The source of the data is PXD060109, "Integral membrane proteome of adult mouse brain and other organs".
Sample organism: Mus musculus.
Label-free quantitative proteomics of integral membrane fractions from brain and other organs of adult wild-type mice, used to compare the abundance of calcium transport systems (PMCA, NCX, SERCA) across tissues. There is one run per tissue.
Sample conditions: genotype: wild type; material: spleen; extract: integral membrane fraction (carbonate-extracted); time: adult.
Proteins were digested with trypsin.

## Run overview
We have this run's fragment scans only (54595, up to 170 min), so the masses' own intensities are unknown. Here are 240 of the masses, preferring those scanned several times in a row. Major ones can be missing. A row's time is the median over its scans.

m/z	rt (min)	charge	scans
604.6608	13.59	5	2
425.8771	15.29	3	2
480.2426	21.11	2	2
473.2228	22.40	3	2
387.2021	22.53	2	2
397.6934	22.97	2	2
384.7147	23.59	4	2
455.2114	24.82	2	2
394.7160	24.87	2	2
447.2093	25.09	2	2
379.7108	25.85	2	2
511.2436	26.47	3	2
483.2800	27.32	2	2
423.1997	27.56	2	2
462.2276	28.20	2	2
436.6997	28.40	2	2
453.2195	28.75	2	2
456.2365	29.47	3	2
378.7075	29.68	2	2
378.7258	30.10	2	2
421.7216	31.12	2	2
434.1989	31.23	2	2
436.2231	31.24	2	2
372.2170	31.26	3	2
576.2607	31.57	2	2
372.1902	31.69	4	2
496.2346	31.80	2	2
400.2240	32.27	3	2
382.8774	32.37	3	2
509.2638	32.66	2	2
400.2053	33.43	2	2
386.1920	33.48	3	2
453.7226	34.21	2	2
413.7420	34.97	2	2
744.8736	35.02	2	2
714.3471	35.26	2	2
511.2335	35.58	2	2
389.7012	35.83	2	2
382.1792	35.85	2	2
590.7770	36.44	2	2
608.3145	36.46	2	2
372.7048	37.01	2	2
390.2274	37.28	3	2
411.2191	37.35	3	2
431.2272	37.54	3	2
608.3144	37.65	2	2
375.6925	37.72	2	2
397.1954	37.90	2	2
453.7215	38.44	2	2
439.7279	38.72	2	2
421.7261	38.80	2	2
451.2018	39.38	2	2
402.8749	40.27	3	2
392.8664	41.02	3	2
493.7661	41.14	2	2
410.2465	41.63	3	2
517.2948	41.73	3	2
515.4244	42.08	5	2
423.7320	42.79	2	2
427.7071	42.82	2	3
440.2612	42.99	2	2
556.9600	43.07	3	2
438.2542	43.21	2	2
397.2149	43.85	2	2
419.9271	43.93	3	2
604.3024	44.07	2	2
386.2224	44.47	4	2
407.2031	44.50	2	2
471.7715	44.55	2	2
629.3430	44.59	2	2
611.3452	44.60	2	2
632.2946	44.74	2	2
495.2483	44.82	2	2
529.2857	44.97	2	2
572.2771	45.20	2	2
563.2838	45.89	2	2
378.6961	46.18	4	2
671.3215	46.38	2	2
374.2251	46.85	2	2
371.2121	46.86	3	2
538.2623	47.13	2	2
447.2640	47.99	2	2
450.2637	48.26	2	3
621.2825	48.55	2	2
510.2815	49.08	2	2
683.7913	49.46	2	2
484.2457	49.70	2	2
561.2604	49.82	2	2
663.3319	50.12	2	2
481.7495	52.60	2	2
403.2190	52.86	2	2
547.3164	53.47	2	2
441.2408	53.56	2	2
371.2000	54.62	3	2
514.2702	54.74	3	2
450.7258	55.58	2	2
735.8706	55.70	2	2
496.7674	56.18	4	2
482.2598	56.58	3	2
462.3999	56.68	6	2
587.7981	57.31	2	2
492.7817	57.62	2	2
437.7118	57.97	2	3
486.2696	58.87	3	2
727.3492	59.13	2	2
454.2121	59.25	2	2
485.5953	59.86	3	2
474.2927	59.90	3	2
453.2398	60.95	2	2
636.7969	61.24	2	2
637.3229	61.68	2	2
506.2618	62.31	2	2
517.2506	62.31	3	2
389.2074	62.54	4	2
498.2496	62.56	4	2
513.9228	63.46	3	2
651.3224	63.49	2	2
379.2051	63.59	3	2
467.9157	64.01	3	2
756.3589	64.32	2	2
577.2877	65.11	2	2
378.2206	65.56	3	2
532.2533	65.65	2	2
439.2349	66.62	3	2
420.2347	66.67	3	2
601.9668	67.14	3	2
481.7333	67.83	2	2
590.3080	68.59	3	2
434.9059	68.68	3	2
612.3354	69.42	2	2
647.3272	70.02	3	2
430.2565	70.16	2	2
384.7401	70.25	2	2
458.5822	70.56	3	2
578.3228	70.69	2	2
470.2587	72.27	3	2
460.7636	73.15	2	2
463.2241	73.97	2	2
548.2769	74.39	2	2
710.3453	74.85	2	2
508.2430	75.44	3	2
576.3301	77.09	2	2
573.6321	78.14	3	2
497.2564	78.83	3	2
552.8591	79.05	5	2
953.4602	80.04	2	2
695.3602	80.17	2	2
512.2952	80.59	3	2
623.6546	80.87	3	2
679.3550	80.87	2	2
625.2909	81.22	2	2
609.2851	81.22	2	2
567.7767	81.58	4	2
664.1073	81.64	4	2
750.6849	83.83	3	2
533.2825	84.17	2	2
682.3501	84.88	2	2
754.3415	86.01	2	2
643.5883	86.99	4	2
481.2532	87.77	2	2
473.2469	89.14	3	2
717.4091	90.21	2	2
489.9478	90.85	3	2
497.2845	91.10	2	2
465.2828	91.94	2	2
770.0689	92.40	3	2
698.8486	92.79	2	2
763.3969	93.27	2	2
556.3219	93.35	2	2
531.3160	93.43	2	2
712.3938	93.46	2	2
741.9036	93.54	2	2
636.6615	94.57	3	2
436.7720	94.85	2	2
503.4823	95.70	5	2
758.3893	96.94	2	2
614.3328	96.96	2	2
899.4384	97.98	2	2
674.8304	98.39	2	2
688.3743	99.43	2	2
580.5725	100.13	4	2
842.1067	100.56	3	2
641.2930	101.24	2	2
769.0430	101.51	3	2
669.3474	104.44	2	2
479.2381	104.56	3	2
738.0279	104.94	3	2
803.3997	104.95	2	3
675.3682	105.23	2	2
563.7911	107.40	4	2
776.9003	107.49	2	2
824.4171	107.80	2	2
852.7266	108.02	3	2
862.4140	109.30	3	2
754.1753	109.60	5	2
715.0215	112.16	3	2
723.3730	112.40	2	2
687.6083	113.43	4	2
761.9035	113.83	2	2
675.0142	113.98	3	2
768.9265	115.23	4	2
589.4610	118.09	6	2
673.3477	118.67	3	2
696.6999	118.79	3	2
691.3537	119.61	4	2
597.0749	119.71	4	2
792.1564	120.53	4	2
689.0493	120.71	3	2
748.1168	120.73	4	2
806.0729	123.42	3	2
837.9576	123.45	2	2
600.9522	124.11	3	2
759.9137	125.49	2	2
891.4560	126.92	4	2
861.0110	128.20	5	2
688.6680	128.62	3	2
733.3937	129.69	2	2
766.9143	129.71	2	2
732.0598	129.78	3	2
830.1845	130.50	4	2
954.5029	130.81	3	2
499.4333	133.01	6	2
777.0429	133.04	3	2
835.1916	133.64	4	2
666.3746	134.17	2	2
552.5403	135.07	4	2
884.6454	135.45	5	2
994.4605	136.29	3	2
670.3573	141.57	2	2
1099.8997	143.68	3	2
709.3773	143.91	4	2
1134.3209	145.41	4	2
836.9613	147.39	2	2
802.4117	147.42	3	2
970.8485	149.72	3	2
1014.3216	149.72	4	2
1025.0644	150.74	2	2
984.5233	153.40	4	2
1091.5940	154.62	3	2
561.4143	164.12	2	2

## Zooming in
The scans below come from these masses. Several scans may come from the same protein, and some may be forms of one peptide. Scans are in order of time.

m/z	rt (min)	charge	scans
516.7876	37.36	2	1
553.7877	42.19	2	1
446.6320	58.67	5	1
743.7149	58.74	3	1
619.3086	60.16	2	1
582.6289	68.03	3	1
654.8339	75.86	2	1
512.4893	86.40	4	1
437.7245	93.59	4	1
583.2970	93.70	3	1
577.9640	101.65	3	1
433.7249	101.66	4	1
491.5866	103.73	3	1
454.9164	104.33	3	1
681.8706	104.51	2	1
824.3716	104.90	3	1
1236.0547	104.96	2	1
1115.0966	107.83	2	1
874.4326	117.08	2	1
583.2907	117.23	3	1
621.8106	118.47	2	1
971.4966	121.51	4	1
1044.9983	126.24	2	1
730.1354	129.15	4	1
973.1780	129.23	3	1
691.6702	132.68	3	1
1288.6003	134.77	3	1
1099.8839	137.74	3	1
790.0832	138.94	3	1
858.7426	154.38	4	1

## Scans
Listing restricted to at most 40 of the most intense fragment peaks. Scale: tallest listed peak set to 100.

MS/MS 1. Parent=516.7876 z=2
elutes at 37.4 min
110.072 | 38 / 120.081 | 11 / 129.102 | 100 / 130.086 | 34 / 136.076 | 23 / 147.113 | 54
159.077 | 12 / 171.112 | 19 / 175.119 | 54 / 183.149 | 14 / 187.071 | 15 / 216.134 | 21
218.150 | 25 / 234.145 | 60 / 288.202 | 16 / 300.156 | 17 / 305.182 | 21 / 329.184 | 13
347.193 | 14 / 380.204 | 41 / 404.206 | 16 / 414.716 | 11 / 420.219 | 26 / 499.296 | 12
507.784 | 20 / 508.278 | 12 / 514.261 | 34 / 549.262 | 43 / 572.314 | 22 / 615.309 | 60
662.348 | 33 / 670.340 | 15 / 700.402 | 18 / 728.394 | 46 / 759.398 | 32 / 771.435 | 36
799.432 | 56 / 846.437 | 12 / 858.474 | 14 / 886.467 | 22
Annotation: y1+ +K = 147.113 | y2+ +S = 234.145 | y3+ +A = 305.182 | b4+ = 514.261 | b5+ +T = 615.309 | b6+ +I = 728.394 | b7+ +A = 799.432 | b8+ +S = 886.467 | y1-H2O+ = 129.102 | y1-NH3+ = 130.086 | y2-H2O+ = 216.134 | a6+ = 700.402 | a7+ = 771.435 | precursor-H2O++ = 507.784 | precursor-NH3++ = 508.278
Interpretation: RELDTIASK
Probability: 99%
Protein: Integrin alpha-M (Itgam, P05555)

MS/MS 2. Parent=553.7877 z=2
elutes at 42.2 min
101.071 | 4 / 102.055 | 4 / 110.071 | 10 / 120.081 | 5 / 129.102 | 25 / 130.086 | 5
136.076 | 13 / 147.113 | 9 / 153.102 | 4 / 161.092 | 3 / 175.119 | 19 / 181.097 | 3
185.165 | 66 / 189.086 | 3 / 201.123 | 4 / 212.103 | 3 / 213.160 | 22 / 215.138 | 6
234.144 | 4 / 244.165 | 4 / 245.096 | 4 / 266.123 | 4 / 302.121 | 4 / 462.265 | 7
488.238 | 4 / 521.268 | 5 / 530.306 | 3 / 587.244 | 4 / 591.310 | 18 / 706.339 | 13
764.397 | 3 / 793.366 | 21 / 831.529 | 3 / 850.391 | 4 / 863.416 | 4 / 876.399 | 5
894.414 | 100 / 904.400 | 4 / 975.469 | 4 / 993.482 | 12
Annotation: y1+ +R = 175.119 | y4+ +SSI = 462.265 | y5+ +E = 591.310 | y6+ +D = 706.339 | y7+ +S = 793.366 | y8+ +T = 894.414 | y9+ +V = 993.482 | b2+ +IV = 213.160 | y8-H2O+ = 876.399 | y9-H2O+ = 975.469 | y9-H2O++ = 488.238 | a2+ = 185.165 | internal TS-CO = 161.092 | internal TS = 189.086 | internal VT = 201.123 | Imm-E = 102.055
Interpretation: IVTSDESSIR
Probability: 99%
Protein: Integrin alpha-M (Itgam, P05555)

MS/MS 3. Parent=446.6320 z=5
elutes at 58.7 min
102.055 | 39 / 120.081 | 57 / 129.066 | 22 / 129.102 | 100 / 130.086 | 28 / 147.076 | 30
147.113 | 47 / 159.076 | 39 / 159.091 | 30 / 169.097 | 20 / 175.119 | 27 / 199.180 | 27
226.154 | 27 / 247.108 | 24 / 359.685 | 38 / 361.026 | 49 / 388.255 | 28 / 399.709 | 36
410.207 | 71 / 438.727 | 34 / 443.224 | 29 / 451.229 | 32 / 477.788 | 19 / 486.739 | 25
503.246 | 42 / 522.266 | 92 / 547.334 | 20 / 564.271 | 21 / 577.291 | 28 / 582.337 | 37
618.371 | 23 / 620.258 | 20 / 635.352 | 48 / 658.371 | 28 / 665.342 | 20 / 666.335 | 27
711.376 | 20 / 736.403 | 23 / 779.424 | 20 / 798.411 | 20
Annotation: y1+ +K = 147.113 | y4+ +GAL = 388.255 | y6+ +GH = 582.337 | y7+ +E = 711.376 | y8+ +S = 798.411 | y8++ = 399.709 | y9++ +S = 443.224 | y10++ +S = 486.739 | b2+ +KP = 226.154 | b5+ +WFV = 658.371 | b8++ +KPA = 477.788 | y1-H2O+ = 129.102 | y1-NH3+ = 130.086 | Imm-E = 102.055 | Imm-F = 120.081 | Imm-W = 159.091
Interpretation: KPWFVKPAESSSSSEGHGALK
Probability: 99%
Protein: Integrin alpha-M (Itgam, P05555)

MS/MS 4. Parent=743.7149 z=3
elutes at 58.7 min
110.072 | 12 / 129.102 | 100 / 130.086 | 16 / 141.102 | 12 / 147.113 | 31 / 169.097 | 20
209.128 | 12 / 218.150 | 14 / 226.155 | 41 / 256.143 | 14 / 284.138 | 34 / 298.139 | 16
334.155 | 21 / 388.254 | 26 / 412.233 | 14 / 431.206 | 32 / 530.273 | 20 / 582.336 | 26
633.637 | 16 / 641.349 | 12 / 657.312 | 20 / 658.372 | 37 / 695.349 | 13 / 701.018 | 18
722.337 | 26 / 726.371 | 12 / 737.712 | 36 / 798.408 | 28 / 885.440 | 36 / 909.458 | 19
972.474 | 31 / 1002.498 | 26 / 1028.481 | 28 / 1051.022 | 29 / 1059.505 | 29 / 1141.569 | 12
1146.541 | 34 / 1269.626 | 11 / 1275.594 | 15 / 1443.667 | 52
Same neutral mass as scan 3, at another charge and at about the same time. Shared peaks include that scan's b2+, b5+, y1+, y4+, y6+ and y8+.
Annotation: y1+ +K = 147.113 | y4+ +GAL = 388.254 | y6+ +GH = 582.336 | y8+ +SE = 798.408 | y9+ +S = 885.440 | y10+ +S = 972.474 | y11+ +S = 1059.505 | y12+ +S = 1146.541 | y13+ +E = 1275.594 | y15+ +PA = 1443.667 | y15++ = 722.337 | y18++ +FVK = 909.458 | y19++ +W = 1002.498 | y20++ +P = 1051.022 | y20+++ = 701.018 | b2+ +KP = 226.155 | b3+ +W = 412.233 | b5+ +FV = 658.372 | y1-H2O+ = 129.102 | y1-NH3+ = 130.086 | b2-NH3+ = 209.128 | b5-NH3+ = 641.349 | precursor-H2O+++ = 737.712 | internal PA-CO = 141.102 | internal PA = 169.097 | internal PW-CO = 256.143 | internal PW = 284.138 | internal PAE = 298.139 | internal WF = 334.155 | internal PWF = 431.206 | internal PWFV = 530.273 | Imm-H = 110.072
Interpretation: KPWFVKPAESSSSSEGHGALK
Probability: 99%
Protein: Integrin alpha-M (Itgam, P05555)

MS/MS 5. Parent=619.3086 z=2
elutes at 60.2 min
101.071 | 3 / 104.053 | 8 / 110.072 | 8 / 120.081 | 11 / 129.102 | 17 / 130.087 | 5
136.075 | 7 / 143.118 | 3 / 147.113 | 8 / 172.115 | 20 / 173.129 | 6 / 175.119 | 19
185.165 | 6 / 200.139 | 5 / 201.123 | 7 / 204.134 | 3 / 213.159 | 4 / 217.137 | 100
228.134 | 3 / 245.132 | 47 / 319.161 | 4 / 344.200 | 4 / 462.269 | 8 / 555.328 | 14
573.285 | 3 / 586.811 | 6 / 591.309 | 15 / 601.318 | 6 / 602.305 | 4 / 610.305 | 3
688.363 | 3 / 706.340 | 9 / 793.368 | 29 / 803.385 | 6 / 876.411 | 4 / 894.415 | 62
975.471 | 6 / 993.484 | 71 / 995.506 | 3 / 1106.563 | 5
Against scan 2, the neutral mass is about 131.04 Da heavier. Recurring here: scan 2's y1+, y4+, y5+, y6+, y7+, y8+ and y9+. Moved by the same mass: that scan's b2+ to 344.200 (b3+ here).
Annotation: y1+ +R = 175.119 | y4+ +SSI = 462.269 | y5+ +E = 591.309 | y6+ +D = 706.340 | y7+ +S = 793.368 | y8+ +T = 894.415 | y9+ +V = 993.484 | y10+ +I = 1106.563 | b2+ +MI = 245.132 | b3+ +V = 344.200 | y8-H2O+ = 876.411 | y9-H2O+ = 975.471 | a2+ = 217.137 | precursor-H2O++ = 610.305 | internal VT-CO = 173.129 | internal IV-CO = 185.165 | internal VT = 201.123 | internal IV = 213.159 | Imm-M = 104.053
Interpretation: MIVTSDESSIR
Probability: 99%
Protein: Integrin alpha-M (Itgam, P05555)

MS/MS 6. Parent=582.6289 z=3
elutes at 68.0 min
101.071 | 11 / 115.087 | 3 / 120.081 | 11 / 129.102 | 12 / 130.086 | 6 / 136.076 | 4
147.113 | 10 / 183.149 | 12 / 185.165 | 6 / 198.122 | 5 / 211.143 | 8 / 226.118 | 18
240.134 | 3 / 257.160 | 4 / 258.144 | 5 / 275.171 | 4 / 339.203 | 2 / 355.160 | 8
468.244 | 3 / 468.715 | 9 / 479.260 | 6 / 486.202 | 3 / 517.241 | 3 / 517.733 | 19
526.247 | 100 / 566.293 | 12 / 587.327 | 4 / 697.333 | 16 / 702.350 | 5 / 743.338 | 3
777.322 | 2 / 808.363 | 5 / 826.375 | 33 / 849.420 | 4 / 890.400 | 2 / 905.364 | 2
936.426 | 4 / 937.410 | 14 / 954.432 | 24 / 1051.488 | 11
Annotation: y5+ = 587.327 | y6+ +N[+0.9840] = 702.350 | y7+ +F = 849.420 | a2+ = 185.165 | Imm-Q = 101.071 | Imm-F = 120.081 | Imm-Y = 136.076
Interpretation: VIQHQYQFN[+0.9840]NLGQR
Probability: 55%
Protein: Integrin alpha-M (Itgam, P05555), if the peptide is right

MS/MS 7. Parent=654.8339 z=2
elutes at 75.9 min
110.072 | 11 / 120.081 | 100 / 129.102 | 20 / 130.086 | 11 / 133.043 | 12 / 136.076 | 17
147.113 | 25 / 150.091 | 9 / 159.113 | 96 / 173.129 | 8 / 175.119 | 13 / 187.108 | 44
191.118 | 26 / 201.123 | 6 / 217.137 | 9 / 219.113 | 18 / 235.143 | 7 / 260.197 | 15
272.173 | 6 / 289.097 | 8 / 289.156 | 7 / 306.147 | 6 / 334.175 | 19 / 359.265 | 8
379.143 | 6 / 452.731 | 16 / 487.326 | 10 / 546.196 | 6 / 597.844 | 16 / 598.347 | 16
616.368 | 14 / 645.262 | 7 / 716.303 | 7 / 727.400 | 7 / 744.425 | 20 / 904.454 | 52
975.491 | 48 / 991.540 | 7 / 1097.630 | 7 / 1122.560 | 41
Annotation: y1+ +K = 147.113 | y2+ +L = 260.197 | y3+ +V = 359.265 | y4+ +Q = 487.326 | y5+ +E = 616.368 | y6+ +Q = 744.425 | y7+ +C[+57.0215] = 904.454 | y7++ = 452.731 | y8+ +A = 975.491 | y9+ +F = 1122.560 | b2+ +SV = 187.108 | b3+ +F = 334.175 | y1-H2O+ = 129.102 | y1-NH3+ = 130.086 | y6-NH3+ = 727.400 | a2+ = 159.113 | internal FA-CO = 191.118 | internal FA = 219.113 | internal C[+57.0215]Q = 289.097 | internal FAC[+57.0215] = 379.143 | internal C[+57.0215]QEQ = 546.196 | Imm-F = 120.081 | Imm-C(cam) = 133.043
Interpretation: SVFAC[+57.0215]QEQVLK
Probability: 99%
Protein: Integrin alpha-M (Itgam, P05555)

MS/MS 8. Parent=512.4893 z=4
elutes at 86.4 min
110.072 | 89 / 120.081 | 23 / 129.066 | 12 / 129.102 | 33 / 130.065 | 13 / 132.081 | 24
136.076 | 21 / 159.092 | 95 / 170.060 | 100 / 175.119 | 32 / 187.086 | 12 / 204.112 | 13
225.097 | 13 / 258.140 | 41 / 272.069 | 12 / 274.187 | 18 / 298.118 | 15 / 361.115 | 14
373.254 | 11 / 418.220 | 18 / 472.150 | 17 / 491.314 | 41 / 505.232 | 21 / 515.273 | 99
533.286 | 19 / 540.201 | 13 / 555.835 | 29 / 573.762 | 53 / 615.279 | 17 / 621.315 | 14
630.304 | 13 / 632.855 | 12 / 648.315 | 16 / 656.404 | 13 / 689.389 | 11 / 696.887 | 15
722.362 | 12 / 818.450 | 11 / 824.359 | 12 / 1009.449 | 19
Annotation: y1+ +R = 175.119 | y3+ +WG = 418.220 | y4+ +P = 515.273 | y4++ = 258.140 | y9+ = 1009.449 | y9++ = 505.232 | y10++ +H = 573.762 | y11++ +L = 630.304 | y13++ +AL = 722.362 | b2-NH3+ = 298.118 | internal C[+57.0215]EA = 361.115 | Imm-H = 110.072 | Imm-W = 159.092
Interpretation: WQC[+57.0215]EALLHGDQGHPWGR
Probability: 90%
Protein: Integrin alpha-M (Itgam, P05555)

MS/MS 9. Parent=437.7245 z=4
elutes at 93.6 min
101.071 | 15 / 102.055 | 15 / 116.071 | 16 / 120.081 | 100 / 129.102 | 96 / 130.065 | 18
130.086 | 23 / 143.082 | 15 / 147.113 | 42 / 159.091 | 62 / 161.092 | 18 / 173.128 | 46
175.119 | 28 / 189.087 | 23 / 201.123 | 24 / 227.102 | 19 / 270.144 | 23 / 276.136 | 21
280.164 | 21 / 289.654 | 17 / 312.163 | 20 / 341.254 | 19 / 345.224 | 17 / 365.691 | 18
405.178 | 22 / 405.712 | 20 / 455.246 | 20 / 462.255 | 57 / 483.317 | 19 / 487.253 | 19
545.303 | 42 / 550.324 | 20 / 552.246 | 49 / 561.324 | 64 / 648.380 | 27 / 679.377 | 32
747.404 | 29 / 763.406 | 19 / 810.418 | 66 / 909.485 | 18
Annotation: y1+ +K = 147.113 | y5+ = 679.377 | y6+ +M = 810.418 | y6++ = 405.712 | y7+ +V = 909.485 | y7++ = 455.246 | b2+ +M[+15.9949]K = 276.136 | b3+ +E = 405.178 | b4+ +F = 552.246 | y1-H2O+ = 129.102 | y1-NH3+ = 130.086 | Imm-Q = 101.071 | Imm-E = 102.055 | Imm-F = 120.081
Interpretation: M[+15.9949]KEFVSTVMEQFKK
Probability: 99%
Protein: Integrin alpha-M (Itgam, P05555)
Another precursor seems to contribute: LKVPEWVDTVK, charge 3, m/z 438.59; its peaks: b3+ = 341.254 | y4+ = 462.255 | y5+ = 561.324 | y6+ = 747.404

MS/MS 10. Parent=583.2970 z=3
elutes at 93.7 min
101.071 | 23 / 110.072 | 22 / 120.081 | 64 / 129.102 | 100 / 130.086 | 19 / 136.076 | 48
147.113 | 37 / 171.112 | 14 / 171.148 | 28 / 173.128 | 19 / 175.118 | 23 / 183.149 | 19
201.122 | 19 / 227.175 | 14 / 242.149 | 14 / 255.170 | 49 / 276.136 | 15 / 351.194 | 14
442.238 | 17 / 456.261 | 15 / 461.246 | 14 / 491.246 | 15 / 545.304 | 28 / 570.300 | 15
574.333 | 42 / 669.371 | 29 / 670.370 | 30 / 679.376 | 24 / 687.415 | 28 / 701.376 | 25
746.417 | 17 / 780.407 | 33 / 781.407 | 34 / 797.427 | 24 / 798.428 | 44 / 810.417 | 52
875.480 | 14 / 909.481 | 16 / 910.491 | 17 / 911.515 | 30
The same neutral mass as scan 9, in a different charge state and at about the same time. Shared peaks include that scan's b2+, y1+, y5+, y6+ and y7+.
Annotation: y1+ +K = 147.113 | y5+ = 679.376 | y6+ +M = 810.417 | y7+ +V = 909.481 | b2+ +M[+15.9949]K = 276.136 | y1-H2O+ = 129.102 | y1-NH3+ = 130.086 | Imm-Q = 101.071 | Imm-F = 120.081 | y7+ M+1 = 910.491
Interpretation: M[+15.9949]KEFVSTVMEQFKK
Probability: 90%
Protein: Integrin alpha-M (Itgam, P05555)

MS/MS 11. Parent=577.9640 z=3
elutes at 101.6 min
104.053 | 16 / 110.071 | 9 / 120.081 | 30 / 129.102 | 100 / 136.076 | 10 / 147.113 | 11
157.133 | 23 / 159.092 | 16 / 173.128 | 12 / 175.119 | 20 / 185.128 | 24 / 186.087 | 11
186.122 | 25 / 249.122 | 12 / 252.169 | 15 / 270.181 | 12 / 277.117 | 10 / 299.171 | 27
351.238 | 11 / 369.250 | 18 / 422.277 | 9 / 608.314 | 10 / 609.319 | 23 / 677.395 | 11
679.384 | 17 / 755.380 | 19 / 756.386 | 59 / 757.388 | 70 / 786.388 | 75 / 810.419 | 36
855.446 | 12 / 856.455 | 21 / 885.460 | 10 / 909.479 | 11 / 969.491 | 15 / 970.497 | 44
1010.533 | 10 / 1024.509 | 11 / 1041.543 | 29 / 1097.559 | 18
Relative to scan 9, the neutral mass is about 16.00 Da lighter. Shared peaks include scan 9's y1+, y5+, y6+ and y7+.
Annotation: y1+ +K = 147.113 | y3+ +FK = 422.277 | y5+ +EQ = 679.384 | y6+ +M = 810.419 | y7+ +V = 909.479 | y8+ +T = 1010.533 | y9+ +S = 1097.559 | y1-H2O+ = 129.102 | Imm-M = 104.053 | Imm-F = 120.081
Interpretation: MKEFVSTVMEQFKK
Probability: 99%
Protein: Integrin alpha-M (Itgam, P05555)

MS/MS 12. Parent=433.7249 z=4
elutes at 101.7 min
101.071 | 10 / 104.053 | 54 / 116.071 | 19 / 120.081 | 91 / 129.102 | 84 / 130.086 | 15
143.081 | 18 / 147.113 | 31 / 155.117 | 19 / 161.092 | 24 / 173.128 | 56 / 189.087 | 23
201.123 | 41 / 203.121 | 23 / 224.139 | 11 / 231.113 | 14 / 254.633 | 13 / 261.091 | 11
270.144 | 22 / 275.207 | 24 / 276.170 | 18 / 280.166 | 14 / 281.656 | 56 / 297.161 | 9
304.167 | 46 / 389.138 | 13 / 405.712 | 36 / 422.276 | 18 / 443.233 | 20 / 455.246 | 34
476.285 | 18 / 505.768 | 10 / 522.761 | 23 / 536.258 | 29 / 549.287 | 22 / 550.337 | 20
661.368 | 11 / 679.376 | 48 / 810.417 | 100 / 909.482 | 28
The same neutral mass as scan 11, at another charge and at about the same time. Shared peaks include scan 11's y1+, y3+, y5+, y6+ and y7+.
Annotation: y1+ +K = 147.113 | y2+ +K = 275.207 | y3+ +F = 422.276 | y4+ +Q = 550.337 | y5+ +E = 679.376 | y6+ +M = 810.417 | y6++ = 405.712 | y7+ +V = 909.482 | y7++ = 455.246 | y8++ +T = 505.768 | y9++ +S = 549.287 | b4+ = 536.258 | y1-H2O+ = 129.102 | y1-NH3+ = 130.086 | y5-H2O+ = 661.368 | internal ST-CO = 161.092 | internal TV-CO = 173.128 | internal ST = 189.087 | internal TV = 201.123 | internal ME = 261.091 | internal FK = 276.170 | Imm-Q = 101.071 | Imm-M = 104.053 | Imm-F = 120.081
Interpretation: MKEFVSTVMEQFKK
Probability: 99%
Protein: Integrin alpha-M (Itgam, P05555)

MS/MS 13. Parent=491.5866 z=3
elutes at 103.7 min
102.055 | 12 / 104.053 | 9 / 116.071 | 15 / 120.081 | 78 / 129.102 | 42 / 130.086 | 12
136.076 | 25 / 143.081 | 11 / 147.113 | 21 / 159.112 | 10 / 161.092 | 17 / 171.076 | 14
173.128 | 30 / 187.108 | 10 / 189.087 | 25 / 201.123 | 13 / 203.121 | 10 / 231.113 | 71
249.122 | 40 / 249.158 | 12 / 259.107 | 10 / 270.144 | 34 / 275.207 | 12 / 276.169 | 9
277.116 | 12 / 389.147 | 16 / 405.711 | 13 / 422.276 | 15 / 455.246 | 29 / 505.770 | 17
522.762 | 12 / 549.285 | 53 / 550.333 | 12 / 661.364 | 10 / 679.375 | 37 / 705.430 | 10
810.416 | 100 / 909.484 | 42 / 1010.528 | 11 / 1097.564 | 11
Relative to scan 11, this peptide measures about 259.13 Da lighter. Recurring here: that scan's y1+, y3+, y5+, y6+, y7+, y8+ and y9+.
Annotation: y1+ +K = 147.113 | y2+ +K = 275.207 | y3+ +F = 422.276 | y4+ +Q = 550.333 | y5+ +E = 679.375 | y6+ +M = 810.416 | y6++ = 405.711 | y7+ +V = 909.484 | y7++ = 455.246 | y8+ +T = 1010.528 | y8++ = 505.770 | y9+ +S = 1097.564 | y9++ = 549.285 | b2+ +EF = 277.116 | y1-H2O+ = 129.102 | y1-NH3+ = 130.086 | y5-H2O+ = 661.364 | b2-H2O+ = 259.107 | a1+ = 102.055 | a2+ = 249.122 | internal VS-CO = 159.112 | internal ST-CO = 161.092 | internal ST-H2O = 171.076 | internal TV-CO = 173.128 | internal VS = 187.108 | internal ST = 189.087 | internal TV = 201.123 | internal FK = 276.169 | internal MEQ = 389.147 | Imm-M = 104.053 | Imm-F = 120.081
Interpretation: EFVSTVMEQFKK
Probability: 99%
Protein: Integrin alpha-M (Itgam, P05555)

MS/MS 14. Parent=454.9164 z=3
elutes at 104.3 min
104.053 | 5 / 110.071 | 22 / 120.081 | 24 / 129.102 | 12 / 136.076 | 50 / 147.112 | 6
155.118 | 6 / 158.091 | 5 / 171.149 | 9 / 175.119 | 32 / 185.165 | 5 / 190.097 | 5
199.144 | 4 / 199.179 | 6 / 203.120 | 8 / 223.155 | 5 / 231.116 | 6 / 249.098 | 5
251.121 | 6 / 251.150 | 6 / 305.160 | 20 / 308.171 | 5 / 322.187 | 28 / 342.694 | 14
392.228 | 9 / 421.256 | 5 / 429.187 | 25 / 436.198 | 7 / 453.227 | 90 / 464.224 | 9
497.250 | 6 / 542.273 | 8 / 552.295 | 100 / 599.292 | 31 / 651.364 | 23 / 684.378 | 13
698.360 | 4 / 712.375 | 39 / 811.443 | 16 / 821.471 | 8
Annotation: y1+ +R = 175.119 | y2+ +F = 322.187 | y3+ +M = 453.227 | y4+ +V = 552.295 | y5+ +V = 651.364 | y7+ +GL = 821.471 | b3+ +YQH = 429.187 | b4+ +I = 542.273 | b5+ +G = 599.292 | b6+ +L = 712.375 | b7+ +V = 811.443 | y1-NH3+ = 158.091 | y2-NH3+ = 305.160 | y3-NH3+ = 436.198 | a6+ = 684.378 | internal VV-CO = 171.149 | internal VV = 199.144 | internal VM-CO = 203.120 | internal HI-CO = 223.155 | internal VM = 231.116 | internal HI = 251.150 | internal HIG = 308.171 | internal HIGL = 421.256 | Imm-M = 104.053 | Imm-H = 110.071 | Imm-F = 120.081 | Imm-Y = 136.076
Interpretation: YQHIGLVVMFR
Probability: 99%
Protein: Integrin alpha-M (Itgam, P05555)

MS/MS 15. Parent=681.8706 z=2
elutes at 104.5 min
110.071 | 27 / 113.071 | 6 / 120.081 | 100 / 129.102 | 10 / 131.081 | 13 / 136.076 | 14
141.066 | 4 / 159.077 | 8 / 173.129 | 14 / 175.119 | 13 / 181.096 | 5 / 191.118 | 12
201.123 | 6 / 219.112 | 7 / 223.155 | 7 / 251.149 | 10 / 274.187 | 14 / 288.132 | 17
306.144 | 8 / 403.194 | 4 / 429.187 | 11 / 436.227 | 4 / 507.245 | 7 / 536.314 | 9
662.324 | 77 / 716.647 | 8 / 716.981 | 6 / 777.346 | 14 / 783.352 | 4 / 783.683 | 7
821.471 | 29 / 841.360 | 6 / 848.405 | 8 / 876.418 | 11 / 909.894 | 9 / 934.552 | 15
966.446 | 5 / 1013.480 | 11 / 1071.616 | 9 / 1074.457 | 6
Same neutral mass as scan 14, at another charge and at about the same time. Recurring here: that scan's b3+, y1+ and y7+.
Annotation: y1+ +R = 175.119 | y7+ = 821.471 | y8+ +I = 934.552 | y9+ +H = 1071.616 | y9++ = 536.314 | b3+ +YQH = 429.187 | internal HI-CO = 223.155 | internal HI = 251.149 | internal QHIG = 436.227 | Imm-H = 110.071 | Imm-F = 120.081 | Imm-Y = 136.076
Interpretation: YQHIGLVVMFR
Probability: 90%
Protein: Integrin alpha-M (Itgam, P05555)

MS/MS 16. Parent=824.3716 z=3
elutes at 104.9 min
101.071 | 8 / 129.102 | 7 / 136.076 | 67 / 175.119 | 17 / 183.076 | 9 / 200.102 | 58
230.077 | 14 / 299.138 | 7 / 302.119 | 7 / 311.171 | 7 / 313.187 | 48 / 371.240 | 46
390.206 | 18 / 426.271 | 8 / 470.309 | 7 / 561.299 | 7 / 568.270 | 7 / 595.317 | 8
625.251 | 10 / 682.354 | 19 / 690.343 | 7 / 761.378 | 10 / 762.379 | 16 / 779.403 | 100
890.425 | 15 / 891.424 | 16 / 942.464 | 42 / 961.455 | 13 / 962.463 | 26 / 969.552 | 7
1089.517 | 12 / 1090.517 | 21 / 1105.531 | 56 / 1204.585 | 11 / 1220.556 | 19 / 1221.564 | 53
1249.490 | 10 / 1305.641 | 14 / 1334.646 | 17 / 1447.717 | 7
Annotation: y1+ +R = 175.119 | y5+ = 595.317 | y6+ +S = 682.354 | y7+ +P = 779.403 | y7++ = 390.206 | y8+ +Y = 942.464 | y9+ +Y = 1105.531 | y10+ +V = 1204.585 | y11+ +T = 1305.641 | b2+ +ND = 230.077 | y7-NH3+ = 762.379 | y17-NH3++ = 962.463 | b12-H2O+ = 1249.490 | Imm-Q = 101.071 | Imm-Y = 136.076
Interpretation: NDGEDSYGTQVTVYYPSGLSYR
Probability: 90%
Protein: Integrin alpha-M (Itgam, P05555)

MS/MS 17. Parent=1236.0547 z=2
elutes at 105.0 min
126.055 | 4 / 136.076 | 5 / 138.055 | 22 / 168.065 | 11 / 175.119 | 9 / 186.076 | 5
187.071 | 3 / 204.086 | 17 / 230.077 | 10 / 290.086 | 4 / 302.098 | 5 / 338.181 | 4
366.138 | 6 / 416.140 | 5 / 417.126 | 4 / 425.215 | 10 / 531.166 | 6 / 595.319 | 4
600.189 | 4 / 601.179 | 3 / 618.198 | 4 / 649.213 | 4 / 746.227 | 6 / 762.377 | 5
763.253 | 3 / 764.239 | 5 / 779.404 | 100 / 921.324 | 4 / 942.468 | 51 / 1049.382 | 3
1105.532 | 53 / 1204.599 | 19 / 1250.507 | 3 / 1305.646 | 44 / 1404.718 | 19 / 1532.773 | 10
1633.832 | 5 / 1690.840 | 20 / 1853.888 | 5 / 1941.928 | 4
The same neutral mass as scan 16, at another charge and at about the same time. Recurring here: scan 16's b2+, y1+, y5+, y7+, y8+, y9+, y10+ and y11+.
Annotation: y1+ +R = 175.119 | y2+ +Y = 338.181 | y3+ +S = 425.215 | y5+ +GL = 595.319 | y7+ +PS = 779.404 | y8+ +Y = 942.468 | y9+ +Y = 1105.532 | y10+ +V = 1204.599 | y11+ +T = 1305.646 | y12+ +V = 1404.718 | y13+ +Q = 1532.773 | y14+ +T = 1633.832 | y15+ +G = 1690.840 | y16+ +Y = 1853.888 | b2+ +ND = 230.077 | b4+ +GE = 416.140 | b5+ +D = 531.166 | b6+ +S = 618.198 | y7-NH3+ = 762.377 | b6-H2O+ = 600.189 | b6-NH3+ = 601.179 | b7-H2O+ = 763.253 | b7-NH3+ = 764.239 | b9-H2O+ = 921.324 | b10-H2O+ = 1049.382 | internal GE = 187.071 | internal DGE = 302.098 | internal DGED = 417.126 | Imm-Y = 136.076
Interpretation: NDGEDSYGTQVTVYYPSGLSYR
Probability: 99%
Protein: Integrin alpha-M (Itgam, P05555)

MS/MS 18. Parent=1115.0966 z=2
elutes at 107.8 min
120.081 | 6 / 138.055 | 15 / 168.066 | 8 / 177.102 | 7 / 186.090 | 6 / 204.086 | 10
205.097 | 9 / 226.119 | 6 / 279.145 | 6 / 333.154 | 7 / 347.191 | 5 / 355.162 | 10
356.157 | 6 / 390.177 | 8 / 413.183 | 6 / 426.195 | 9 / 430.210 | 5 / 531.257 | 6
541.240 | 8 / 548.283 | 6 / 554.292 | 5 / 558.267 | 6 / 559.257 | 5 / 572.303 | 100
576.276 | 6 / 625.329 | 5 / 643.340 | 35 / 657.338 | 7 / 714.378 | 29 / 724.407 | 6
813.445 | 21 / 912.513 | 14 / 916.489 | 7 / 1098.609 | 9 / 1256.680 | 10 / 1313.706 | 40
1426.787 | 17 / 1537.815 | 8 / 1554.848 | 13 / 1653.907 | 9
Annotation: y3+ +EAK = 347.191 | y5+ +PQ = 572.303 | y6+ +A = 643.340 | y7+ +A = 714.378 | y8+ +V = 813.445 | y9+ +V = 912.513 | y11+ +SV = 1098.609 | y13+ +GT = 1256.680 | y14+ +G = 1313.706 | y15+ +L = 1426.787 | y16+ +Q = 1554.848 | y17+ +V = 1653.907 | b2+ +GF = 205.097 | b4+ +GQ = 390.177 | b6+ +SV = 576.276 | b9+ +VQL = 916.489 | y5-H2O+ = 554.292 | y6-H2O+ = 625.329 | y16-NH3+ = 1537.815 | b6-H2O+ = 558.267 | b7-H2O+ = 657.338 | a2+ = 177.102 | a6+ = 548.283 | internal PQ = 226.119 | internal FGQ = 333.154 | internal PQE = 355.162 | internal APQE = 426.195 | Imm-F = 120.081
Interpretation: GFGQSVVQLGGTSVVVAAPQEAK
Probability: 99%
Protein: a variant or close relative of Integrin alpha-M (Itgam, P05555)

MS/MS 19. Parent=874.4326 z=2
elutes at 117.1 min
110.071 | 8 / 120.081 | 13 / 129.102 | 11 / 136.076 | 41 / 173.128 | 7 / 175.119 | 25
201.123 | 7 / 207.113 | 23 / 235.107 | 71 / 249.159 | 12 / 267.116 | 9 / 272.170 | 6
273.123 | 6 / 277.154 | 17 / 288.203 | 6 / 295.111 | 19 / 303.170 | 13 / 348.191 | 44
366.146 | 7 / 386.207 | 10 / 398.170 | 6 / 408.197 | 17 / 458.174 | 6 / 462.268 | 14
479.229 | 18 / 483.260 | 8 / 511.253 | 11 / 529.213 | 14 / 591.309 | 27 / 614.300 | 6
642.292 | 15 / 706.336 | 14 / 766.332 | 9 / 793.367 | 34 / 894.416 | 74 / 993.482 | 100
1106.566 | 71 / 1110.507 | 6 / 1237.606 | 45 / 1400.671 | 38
Against scan 5, this peptide measures about 510.25 Da heavier. Recurring here: that scan's y1+, y4+, y5+, y6+, y7+, y8+, y9+ and y10+.
Annotation: y1+ +R = 175.119 | y2+ +I = 288.203 | y4+ +SS = 462.268 | y5+ +E = 591.309 | y6+ +D = 706.336 | y7+ +S = 793.367 | y8+ +T = 894.416 | y9+ +V = 993.482 | y10+ +I = 1106.566 | y11+ +M = 1237.606 | y12+ +Y = 1400.671 | b2+ +YA = 235.107 | b3+ +I = 348.191 | b4+ +Y = 511.253 | b5+ +M = 642.292 | a2+ = 207.113 | a4+ = 483.260 | a5+ = 614.300 | internal VT-CO = 173.128 | internal VT = 201.123 | internal IY-CO = 249.159 | internal YM-CO = 267.116 | internal IY = 277.154 | internal YM = 295.111 | internal IYM = 408.197 | internal AIYM = 479.229 | Imm-Y = 136.076
Interpretation: YAIYMIVTSDESSIR
Probability: 99%
Protein: Integrin alpha-M (Itgam, P05555)

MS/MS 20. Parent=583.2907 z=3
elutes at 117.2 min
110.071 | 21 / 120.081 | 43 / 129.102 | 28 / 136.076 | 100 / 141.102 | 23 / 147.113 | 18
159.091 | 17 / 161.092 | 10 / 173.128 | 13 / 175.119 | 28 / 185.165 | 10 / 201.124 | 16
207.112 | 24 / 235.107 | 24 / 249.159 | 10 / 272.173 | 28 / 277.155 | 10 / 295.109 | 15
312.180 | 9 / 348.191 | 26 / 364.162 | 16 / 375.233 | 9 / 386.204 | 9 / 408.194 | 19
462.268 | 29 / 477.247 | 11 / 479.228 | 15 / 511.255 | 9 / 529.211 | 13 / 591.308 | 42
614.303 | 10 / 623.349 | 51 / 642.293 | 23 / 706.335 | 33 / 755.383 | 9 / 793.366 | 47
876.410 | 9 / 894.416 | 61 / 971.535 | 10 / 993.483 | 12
Same neutral mass as scan 19, at another charge and at about the same time. Shared peaks include scan 19's b5+, y1+, y4+, y5+, y6+, y7+, y8+ and y9+.
Annotation: y1+ +R = 175.119 | y3+ +SI = 375.233 | y4+ +S = 462.268 | y5+ +E = 591.308 | y6+ +D = 706.335 | y7+ +S = 793.366 | y8+ +T = 894.416 | y9+ +V = 993.483 | b2+ +YA = 235.107 | b3+ +I = 348.191 | b4+ +Y = 511.255 | b5+ +M = 642.293 | b6+ +I = 755.383 | y8-H2O+ = 876.410 | a2+ = 207.112 | a5+ = 614.303 | internal VT-CO = 173.128 | internal VT = 201.124 | internal IY-CO = 249.159 | internal IY = 277.155 | internal YM = 295.109 | internal IYM = 408.194 | internal AIYM = 479.228 | Imm-Y = 136.076
Interpretation: YAIYMIVTSDESSIR
Probability: 99%
Protein: Integrin alpha-M (Itgam, P05555)

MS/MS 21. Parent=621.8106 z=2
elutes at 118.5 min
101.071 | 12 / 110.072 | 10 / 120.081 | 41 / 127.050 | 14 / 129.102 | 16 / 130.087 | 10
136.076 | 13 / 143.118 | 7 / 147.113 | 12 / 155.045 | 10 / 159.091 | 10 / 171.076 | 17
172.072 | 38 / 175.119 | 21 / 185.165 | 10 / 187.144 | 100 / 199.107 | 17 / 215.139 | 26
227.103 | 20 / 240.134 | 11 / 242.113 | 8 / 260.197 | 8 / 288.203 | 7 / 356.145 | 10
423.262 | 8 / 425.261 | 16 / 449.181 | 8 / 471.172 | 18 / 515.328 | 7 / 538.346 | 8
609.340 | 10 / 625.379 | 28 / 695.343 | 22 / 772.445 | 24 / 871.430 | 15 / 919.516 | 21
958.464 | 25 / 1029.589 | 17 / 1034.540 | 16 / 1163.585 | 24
Annotation: y1+ +K = 147.113 | y2+ +I = 260.197 | y3+ +Y = 423.262 | y4+ +W = 609.340 | y6+ +FD = 871.430 | y7+ +S = 958.464 | b2+ +GN = 172.072 | y1-H2O+ = 129.102 | y1-NH3+ = 130.087 | b2-NH3+ = 155.045 | internal FDW = 449.181 | Imm-F = 120.081 | Imm-Y = 136.076 | Imm-W = 159.091
Interpretation: GNLSFDWYIK
Probability: 99%
Protein: Integrin alpha-M (Itgam, P05555)

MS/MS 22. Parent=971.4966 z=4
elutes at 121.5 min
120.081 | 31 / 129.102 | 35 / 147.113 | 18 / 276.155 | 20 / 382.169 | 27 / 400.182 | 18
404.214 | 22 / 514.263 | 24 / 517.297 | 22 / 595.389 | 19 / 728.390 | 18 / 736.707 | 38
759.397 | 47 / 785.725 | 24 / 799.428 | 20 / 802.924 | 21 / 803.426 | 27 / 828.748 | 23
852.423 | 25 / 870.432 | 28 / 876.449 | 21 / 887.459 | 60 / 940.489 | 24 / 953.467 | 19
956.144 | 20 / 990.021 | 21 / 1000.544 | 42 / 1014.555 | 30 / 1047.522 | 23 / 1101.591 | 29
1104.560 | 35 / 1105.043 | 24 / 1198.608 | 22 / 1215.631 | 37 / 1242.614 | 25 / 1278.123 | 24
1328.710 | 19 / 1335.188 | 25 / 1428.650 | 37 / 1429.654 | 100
Compared with scan 1, this peptide measures about 2850.40 Da heavier. Recurring here: that scan's b4+, b6+, b7+ and y1+.
Annotation: y1+ +K = 147.113 | y2+ +E = 276.155 | y3+ +Q = 404.214 | y4+ +L = 517.297 | y6+ +NQ = 759.397 | y7+ +Q = 887.459 | y8+ +I = 1000.544 | y9+ +T = 1101.591 | y10+ +N = 1215.631 | y11+ +L = 1328.710 | b4+ = 514.263 | b6+ +TI = 728.390 | b7+ +A = 799.428 | b9+ +SK = 1014.555 | b15++ = 802.924 | b16++ +F = 876.449 | b17++ +Q = 940.489 | b18++ +V = 990.021 | b19++ +D = 1047.522 | b20++ +N = 1104.560 | b20+++ = 736.707 | b21+++ +F = 785.725 | b22++ +E = 1242.614 | b22+++ = 828.748 | b23++ +A = 1278.123 | b23+++ = 852.423 | y1-H2O+ = 129.102 | y7-NH3+ = 870.432 | y10-NH3+ = 1198.608 | Imm-F = 120.081 | b15++ M+1 = 803.426
Interpretation: RELDTIASKPAGEHVFQVDNFEALNTIQNQLQEK
Probability: 99%
Protein: Integrin alpha-M (Itgam, P05555)

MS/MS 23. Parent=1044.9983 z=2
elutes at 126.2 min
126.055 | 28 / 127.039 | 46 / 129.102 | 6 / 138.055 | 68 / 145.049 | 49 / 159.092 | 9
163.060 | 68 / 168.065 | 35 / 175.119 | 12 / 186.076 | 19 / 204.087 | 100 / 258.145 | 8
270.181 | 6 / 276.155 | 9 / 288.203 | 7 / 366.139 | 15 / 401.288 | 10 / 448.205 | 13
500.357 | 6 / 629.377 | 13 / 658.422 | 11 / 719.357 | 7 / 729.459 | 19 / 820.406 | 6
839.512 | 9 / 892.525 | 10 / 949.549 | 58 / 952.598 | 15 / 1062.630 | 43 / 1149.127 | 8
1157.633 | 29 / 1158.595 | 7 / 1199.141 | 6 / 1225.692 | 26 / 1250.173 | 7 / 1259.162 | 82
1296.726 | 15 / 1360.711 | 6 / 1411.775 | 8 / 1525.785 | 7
Annotation: y1+ +R = 175.119 | y2+ +L = 288.203 | y3+ +I = 401.288 | y4+ +V = 500.357 | y6+ +SA = 658.422 | y7+ +A = 729.459 | y8+ +Y = 892.525 | y9+ +G = 949.549 | y10+ +L = 1062.630 | y11+ +Y = 1225.692 | y12+ +A = 1296.726 | y13+ +D = 1411.775 | y14+ +N = 1525.785 | internal SAV = 258.145
Interpretation: VDSDM[+15.9949]NDAYLGYASAVILR
Probability: 99%
Protein: Integrin alpha-M (Itgam, P05555)

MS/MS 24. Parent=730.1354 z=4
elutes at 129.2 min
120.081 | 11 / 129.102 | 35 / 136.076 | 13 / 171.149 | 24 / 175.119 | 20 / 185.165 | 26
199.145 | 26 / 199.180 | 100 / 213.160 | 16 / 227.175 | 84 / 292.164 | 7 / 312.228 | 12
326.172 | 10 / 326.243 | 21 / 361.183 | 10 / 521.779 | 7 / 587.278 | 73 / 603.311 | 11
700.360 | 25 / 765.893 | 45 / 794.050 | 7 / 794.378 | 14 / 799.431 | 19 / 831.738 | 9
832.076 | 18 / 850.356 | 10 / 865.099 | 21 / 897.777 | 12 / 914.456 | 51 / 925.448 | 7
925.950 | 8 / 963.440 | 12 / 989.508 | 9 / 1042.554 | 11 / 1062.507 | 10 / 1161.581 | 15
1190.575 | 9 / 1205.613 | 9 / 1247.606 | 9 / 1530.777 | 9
Annotation: y1+ +R = 175.119 | y3+ +AD = 361.183 | y5+ +PE = 587.278 | y6+ +I = 700.360 | y7+ +V = 799.431 | y8+ +D = 914.456 | y9+ +K = 1042.554 | y9++ = 521.779 | y10+ +Y = 1205.613 | y10++ = 603.311 | y13+ +PLD = 1530.777 | y13++ = 765.893 | y16++ +FGD = 925.448 | y21++ = 1190.575 | y21+++ = 794.050 | y22+++ +I = 831.738 | b2+ +IL = 227.175 | b3+ +V = 326.243 | a2+ = 199.180 | internal VV-CO = 171.149 | internal LV-CO = 185.165 | internal VV = 199.145 | internal LV = 213.160 | internal YK = 292.164 | internal LVV = 312.228 | internal DPL = 326.172 | Imm-F = 120.081 | Imm-Y = 136.076 | y21+++ M+1 = 794.378 | y22+++ M+1 = 832.076 | y16++ M+1 = 925.950
Interpretation: ILVVITDGEKFGDPLDYKDVIPEADR
Probability: 99%
Protein: Integrin alpha-M (Itgam, P05555)

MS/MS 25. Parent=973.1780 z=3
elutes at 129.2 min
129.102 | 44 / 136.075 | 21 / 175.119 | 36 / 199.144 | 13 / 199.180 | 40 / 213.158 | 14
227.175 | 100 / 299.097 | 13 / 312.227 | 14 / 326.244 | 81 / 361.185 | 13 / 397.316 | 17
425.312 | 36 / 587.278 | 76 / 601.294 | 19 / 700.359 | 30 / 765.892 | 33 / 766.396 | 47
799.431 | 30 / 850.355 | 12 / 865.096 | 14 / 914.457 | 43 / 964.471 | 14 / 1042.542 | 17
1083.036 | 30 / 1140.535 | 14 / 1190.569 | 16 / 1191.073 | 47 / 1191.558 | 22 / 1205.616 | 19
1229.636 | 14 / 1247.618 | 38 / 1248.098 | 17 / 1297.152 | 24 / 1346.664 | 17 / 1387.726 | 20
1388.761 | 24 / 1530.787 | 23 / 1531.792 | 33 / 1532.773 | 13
The same neutral mass as scan 24, at another charge and at about the same time. Shared peaks include scan 24's y5+, y6+, y7+, y8+, y10+, y13+, y13++ and y21++.
Annotation: y1+ +R = 175.119 | y3+ +AD = 361.185 | y5+ +PE = 587.278 | y6+ +I = 700.359 | y7+ +V = 799.431 | y8+ +D = 914.457 | y10+ +YK = 1205.616 | y13+ +PLD = 1530.787 | y13++ = 765.892 | y21++ = 1190.569 | b2+ +IL = 227.175 | b3+ +V = 326.244 | b4+ +V = 425.312 | a2+ = 199.180 | a4+ = 397.316 | internal VV = 199.144 | internal LV = 213.158 | internal LVV = 312.227 | Imm-Y = 136.075 | y13++ M+1 = 766.396 | y13+ M+1 = 1531.792
Interpretation: ILVVITDGEKFGDPLDYKDVIPEADR
Probability: 99%
Protein: Integrin alpha-M (Itgam, P05555)

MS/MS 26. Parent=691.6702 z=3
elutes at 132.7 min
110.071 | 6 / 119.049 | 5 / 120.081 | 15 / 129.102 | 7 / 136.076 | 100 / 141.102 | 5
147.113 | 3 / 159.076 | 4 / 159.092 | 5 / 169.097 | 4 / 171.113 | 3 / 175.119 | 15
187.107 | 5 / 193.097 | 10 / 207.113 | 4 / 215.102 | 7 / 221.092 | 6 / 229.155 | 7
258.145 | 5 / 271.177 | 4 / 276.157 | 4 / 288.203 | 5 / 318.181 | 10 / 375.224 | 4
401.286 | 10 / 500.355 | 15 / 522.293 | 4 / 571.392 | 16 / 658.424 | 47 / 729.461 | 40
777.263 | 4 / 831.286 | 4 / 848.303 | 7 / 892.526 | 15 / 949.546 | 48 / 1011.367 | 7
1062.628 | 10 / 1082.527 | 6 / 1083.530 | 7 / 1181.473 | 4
Against scan 23, the neutral mass is about 15.99 Da lighter. Recurring here: scan 23's y2+, y3+, y4+, y6+, y7+, y8+, y9+ and y10+.
Annotation: y1+ +R = 175.119 | y2+ +L = 288.203 | y3+ +I = 401.286 | y4+ +V = 500.355 | y5+ +A = 571.392 | y6+ +S = 658.424 | y7+ +A = 729.461 | y8+ +Y = 892.526 | y9+ +G = 949.546 | y10+ +L = 1062.628 | b2+ +VD = 215.102 | b8+ = 848.303 | b9+ +Y = 1011.367 | b11+ +LG = 1181.473 | y2-NH3+ = 271.177 | b8-NH3+ = 831.286 | a2+ = 187.107 | internal AS = 159.076 | internal LG = 171.113 | internal GY-CO = 193.097 | internal GY = 221.092 | internal SAV = 258.145 | Imm-Y = 136.076
Interpretation: VDSDMNDAYLGYASAVILR
Probability: 99%
Protein: Integrin alpha-M (Itgam, P05555)

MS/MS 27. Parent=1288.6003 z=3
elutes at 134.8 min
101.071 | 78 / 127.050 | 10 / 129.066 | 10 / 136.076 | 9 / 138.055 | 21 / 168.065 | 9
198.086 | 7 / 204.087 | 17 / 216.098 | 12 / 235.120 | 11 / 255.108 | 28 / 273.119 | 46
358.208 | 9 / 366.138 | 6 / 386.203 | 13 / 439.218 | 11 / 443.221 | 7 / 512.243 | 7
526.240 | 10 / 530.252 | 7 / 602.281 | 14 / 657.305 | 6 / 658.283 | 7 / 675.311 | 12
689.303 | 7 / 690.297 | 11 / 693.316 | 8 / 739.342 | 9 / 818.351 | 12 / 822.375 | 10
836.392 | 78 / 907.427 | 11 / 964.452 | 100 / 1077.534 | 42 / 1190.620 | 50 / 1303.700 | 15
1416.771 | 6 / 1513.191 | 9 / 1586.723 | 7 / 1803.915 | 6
Annotation: y3+ +YEK = 439.218 | y4+ +Y = 602.281 | y5+ +H = 739.342 | y6+ +P = 836.392 | y7+ +A = 907.427 | y8+ +G = 964.452 | y9+ +I = 1077.534 | y10+ +L = 1190.620 | y11+ +I = 1303.700 | y12+ +L = 1416.771 | b3+ +GSQ = 273.119 | b4+ +I = 386.203 | b5+ +G = 443.221 | b6+ +S = 530.252 | b7+ +Y = 693.316 | b2-H2O+ = 127.050 | b3-H2O+ = 255.108 | b6-H2O+ = 512.243 | b7-H2O+ = 675.311 | b8-H2O+ = 822.375 | a4+ = 358.208 | internal GA = 129.066 | internal SQ-H2O = 198.086 | internal SQ = 216.098 | internal PH = 235.120 | Imm-Q = 101.071 | Imm-Y = 136.076
Interpretation: GSQIGSYFGASLC[+57.0215]SVDMDADGNTNLILIGAPHYYEK
Probability: 90%
Protein: Integrin alpha-M (Itgam, P05555)

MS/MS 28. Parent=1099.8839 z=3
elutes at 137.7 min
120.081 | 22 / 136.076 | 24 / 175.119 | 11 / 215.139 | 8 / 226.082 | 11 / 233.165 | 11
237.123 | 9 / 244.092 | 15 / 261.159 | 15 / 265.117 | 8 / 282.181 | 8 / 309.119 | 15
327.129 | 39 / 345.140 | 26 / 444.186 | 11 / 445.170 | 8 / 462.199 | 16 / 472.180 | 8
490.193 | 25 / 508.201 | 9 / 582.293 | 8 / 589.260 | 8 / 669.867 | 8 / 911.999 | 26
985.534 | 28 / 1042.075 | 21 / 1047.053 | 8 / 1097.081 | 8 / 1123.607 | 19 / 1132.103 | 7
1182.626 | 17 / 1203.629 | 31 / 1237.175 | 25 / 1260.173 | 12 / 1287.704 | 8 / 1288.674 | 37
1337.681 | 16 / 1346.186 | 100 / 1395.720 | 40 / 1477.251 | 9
Annotation: y1+ +R = 175.119 | y10+ = 1182.626 | y11++ +R = 669.867 | y16++ = 911.999 | y17++ +F = 985.534 | y18++ +L = 1042.075 | y19++ +Y = 1123.607 | y20++ +C[+57.0215] = 1203.629 | y21++ +L = 1260.173 | y22++ +G = 1288.674 | y23++ +N[+0.9840] = 1346.186 | y24++ +V = 1395.720 | y25++ +Y = 1477.251 | b2+ +EN = 244.092 | b3+ +T = 345.140 | b4+ +Y = 508.201 | y23-NH3++ = 1337.681 | b2-H2O+ = 226.082 | b3-H2O+ = 327.129 | b4-H2O+ = 490.193 | b5-H2O+ = 589.260 | internal LF-CO = 233.165 | internal TY-CO = 237.123 | internal LF = 261.159 | internal TY = 265.117 | Imm-F = 120.081 | Imm-Y = 136.076
Interpretation: ENTYVN[+0.9840]GLC[+57.0215]YLFGSNLLRPPQQFPEALR
Probability: 99%
Protein: Integrin alpha-M (Itgam, P05555)

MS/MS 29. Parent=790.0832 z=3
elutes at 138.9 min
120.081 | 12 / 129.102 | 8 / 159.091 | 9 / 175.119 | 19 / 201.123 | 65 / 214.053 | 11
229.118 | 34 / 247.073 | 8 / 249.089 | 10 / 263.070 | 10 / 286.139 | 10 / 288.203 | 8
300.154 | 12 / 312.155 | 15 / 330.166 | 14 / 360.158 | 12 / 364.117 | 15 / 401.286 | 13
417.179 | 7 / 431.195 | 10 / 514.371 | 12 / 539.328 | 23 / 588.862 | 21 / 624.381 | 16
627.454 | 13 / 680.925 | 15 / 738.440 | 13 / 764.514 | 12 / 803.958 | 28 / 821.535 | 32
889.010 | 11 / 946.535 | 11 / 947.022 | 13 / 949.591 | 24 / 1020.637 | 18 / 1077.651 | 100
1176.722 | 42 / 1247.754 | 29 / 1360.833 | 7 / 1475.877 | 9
Annotation: y1+ +R = 175.119 | y2+ +L = 288.203 | y3+ +L = 401.286 | y4+ +L = 514.371 | y5+ +L = 627.454 | y6+ +H = 764.514 | y7+ +G = 821.535 | y8+ +Q = 949.591 | y9+ +A = 1020.637 | y10+ +G = 1077.651 | y10++ = 539.328 | y11+ +V = 1176.722 | y11++ = 588.862 | y12+ +A = 1247.754 | y12++ = 624.381 | y13+ +L = 1360.833 | y13++ = 680.925 | y14+ +D = 1475.877 | y14++ = 738.440 | y15++ +M = 803.958 | y17++ +GL = 889.010 | b2+ +DL = 229.118 | b3+ +T = 330.166 | b3-H2O+ = 312.155 | a2+ = 201.123 | internal MD = 247.073 | internal TM[+15.9949] = 249.089 | internal M[+15.9949]D = 263.070 | internal DGL = 286.139 | internal DLA = 300.154 | internal LMD = 360.158 | internal TM[+15.9949]D = 364.117 | internal DGLM = 417.179 | internal MDLA = 431.195
Interpretation: DLTM[+15.9949]DGLMDLAVGAQGHLLLLR
Probability: 99%
Protein: Integrin alpha-M (Itgam, P05555)

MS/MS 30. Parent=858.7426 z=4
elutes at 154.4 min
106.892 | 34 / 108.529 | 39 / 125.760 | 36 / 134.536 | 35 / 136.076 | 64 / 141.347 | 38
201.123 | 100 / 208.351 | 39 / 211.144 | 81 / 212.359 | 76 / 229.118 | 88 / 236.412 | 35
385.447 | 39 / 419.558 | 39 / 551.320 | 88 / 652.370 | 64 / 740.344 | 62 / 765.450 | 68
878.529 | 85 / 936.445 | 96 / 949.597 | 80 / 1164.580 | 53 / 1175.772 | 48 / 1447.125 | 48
Annotation: y5+ = 551.320 | y6+ +T = 652.370 | y7+ +I = 765.450 | y8+ +L = 878.529 | b2+ +VE = 229.118 | b10+ = 1164.580 | a2+ = 201.123 | internal PL = 211.144 | Imm-Y = 136.076
Interpretation: VEPYEVHNPVPLIVGSSIGGLVLLALITAGLYK
Probability: 60%
Protein: Integrin alpha-M (Itgam, P05555), if the peptide is right

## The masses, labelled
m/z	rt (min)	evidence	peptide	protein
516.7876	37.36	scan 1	RELDTIASK	Itgam
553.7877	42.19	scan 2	IVTSDESSIR	Itgam
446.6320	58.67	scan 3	KPWFVKPAESSSSSEGHGALK	Itgam
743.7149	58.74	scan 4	KPWFVKPAESSSSSEGHGALK	Itgam
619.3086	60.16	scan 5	MIVTSDESSIR	Itgam
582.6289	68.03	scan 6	VIQHQYQFN[+0.9840]NLGQR (uncertain)	Itgam, if the peptide is right
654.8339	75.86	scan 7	SVFAC[+57.0215]QEQVLK	Itgam
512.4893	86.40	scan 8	WQC[+57.0215]EALLHGDQGHPWGR	Itgam
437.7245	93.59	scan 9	M[+15.9949]KEFVSTVMEQFKK	Itgam
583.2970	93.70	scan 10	M[+15.9949]KEFVSTVMEQFKK	Itgam
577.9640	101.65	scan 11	MKEFVSTVMEQFKK	Itgam
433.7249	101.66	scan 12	MKEFVSTVMEQFKK	Itgam
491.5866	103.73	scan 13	EFVSTVMEQFKK	Itgam
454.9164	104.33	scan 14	YQHIGLVVMFR	Itgam
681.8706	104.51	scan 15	YQHIGLVVMFR	Itgam
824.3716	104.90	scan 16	NDGEDSYGTQVTVYYPSGLSYR	Itgam
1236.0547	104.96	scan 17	NDGEDSYGTQVTVYYPSGLSYR	Itgam
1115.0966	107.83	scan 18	GFGQSVVQLGGTSVVVAAPQEAK	a variant or close relative of Itgam
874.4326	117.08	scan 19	YAIYMIVTSDESSIR	Itgam
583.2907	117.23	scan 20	YAIYMIVTSDESSIR	Itgam
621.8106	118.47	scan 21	GNLSFDWYIK	Itgam
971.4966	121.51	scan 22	RELDTIASKPAGEHVFQVDNFEALNTIQNQLQEK	Itgam
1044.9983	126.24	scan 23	VDSDM[+15.9949]NDAYLGYASAVILR	Itgam
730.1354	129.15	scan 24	ILVVITDGEKFGDPLDYKDVIPEADR	Itgam
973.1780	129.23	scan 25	ILVVITDGEKFGDPLDYKDVIPEADR	Itgam
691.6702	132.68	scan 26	VDSDMNDAYLGYASAVILR	Itgam
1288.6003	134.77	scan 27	GSQIGSYFGASLC[+57.0215]SVDMDADGNTNLILIGAPHYYEK	Itgam
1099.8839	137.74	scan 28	ENTYVN[+0.9840]GLC[+57.0215]YLFGSNLLRPPQQFPEALR	Itgam
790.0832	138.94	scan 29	DLTM[+15.9949]DGLMDLAVGAQGHLLLLR	Itgam
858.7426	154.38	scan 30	VEPYEVHNPVPLIVGSSIGGLVLLALITAGLYK (uncertain)	Itgam, if the peptide is right

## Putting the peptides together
- Scans 1, 2, 3, 4, 5, 7, 8, 9, 10, 11, 12, 13, 14, 15, 16, 17, 18, 19, 20, 21, 22, 23, 24, 25, 26, 27, 28 and 29: 19 peptides of Integrin alpha-M (Itgam, P05555) or of its close relatives. Scans 6 and 30 may belong here too.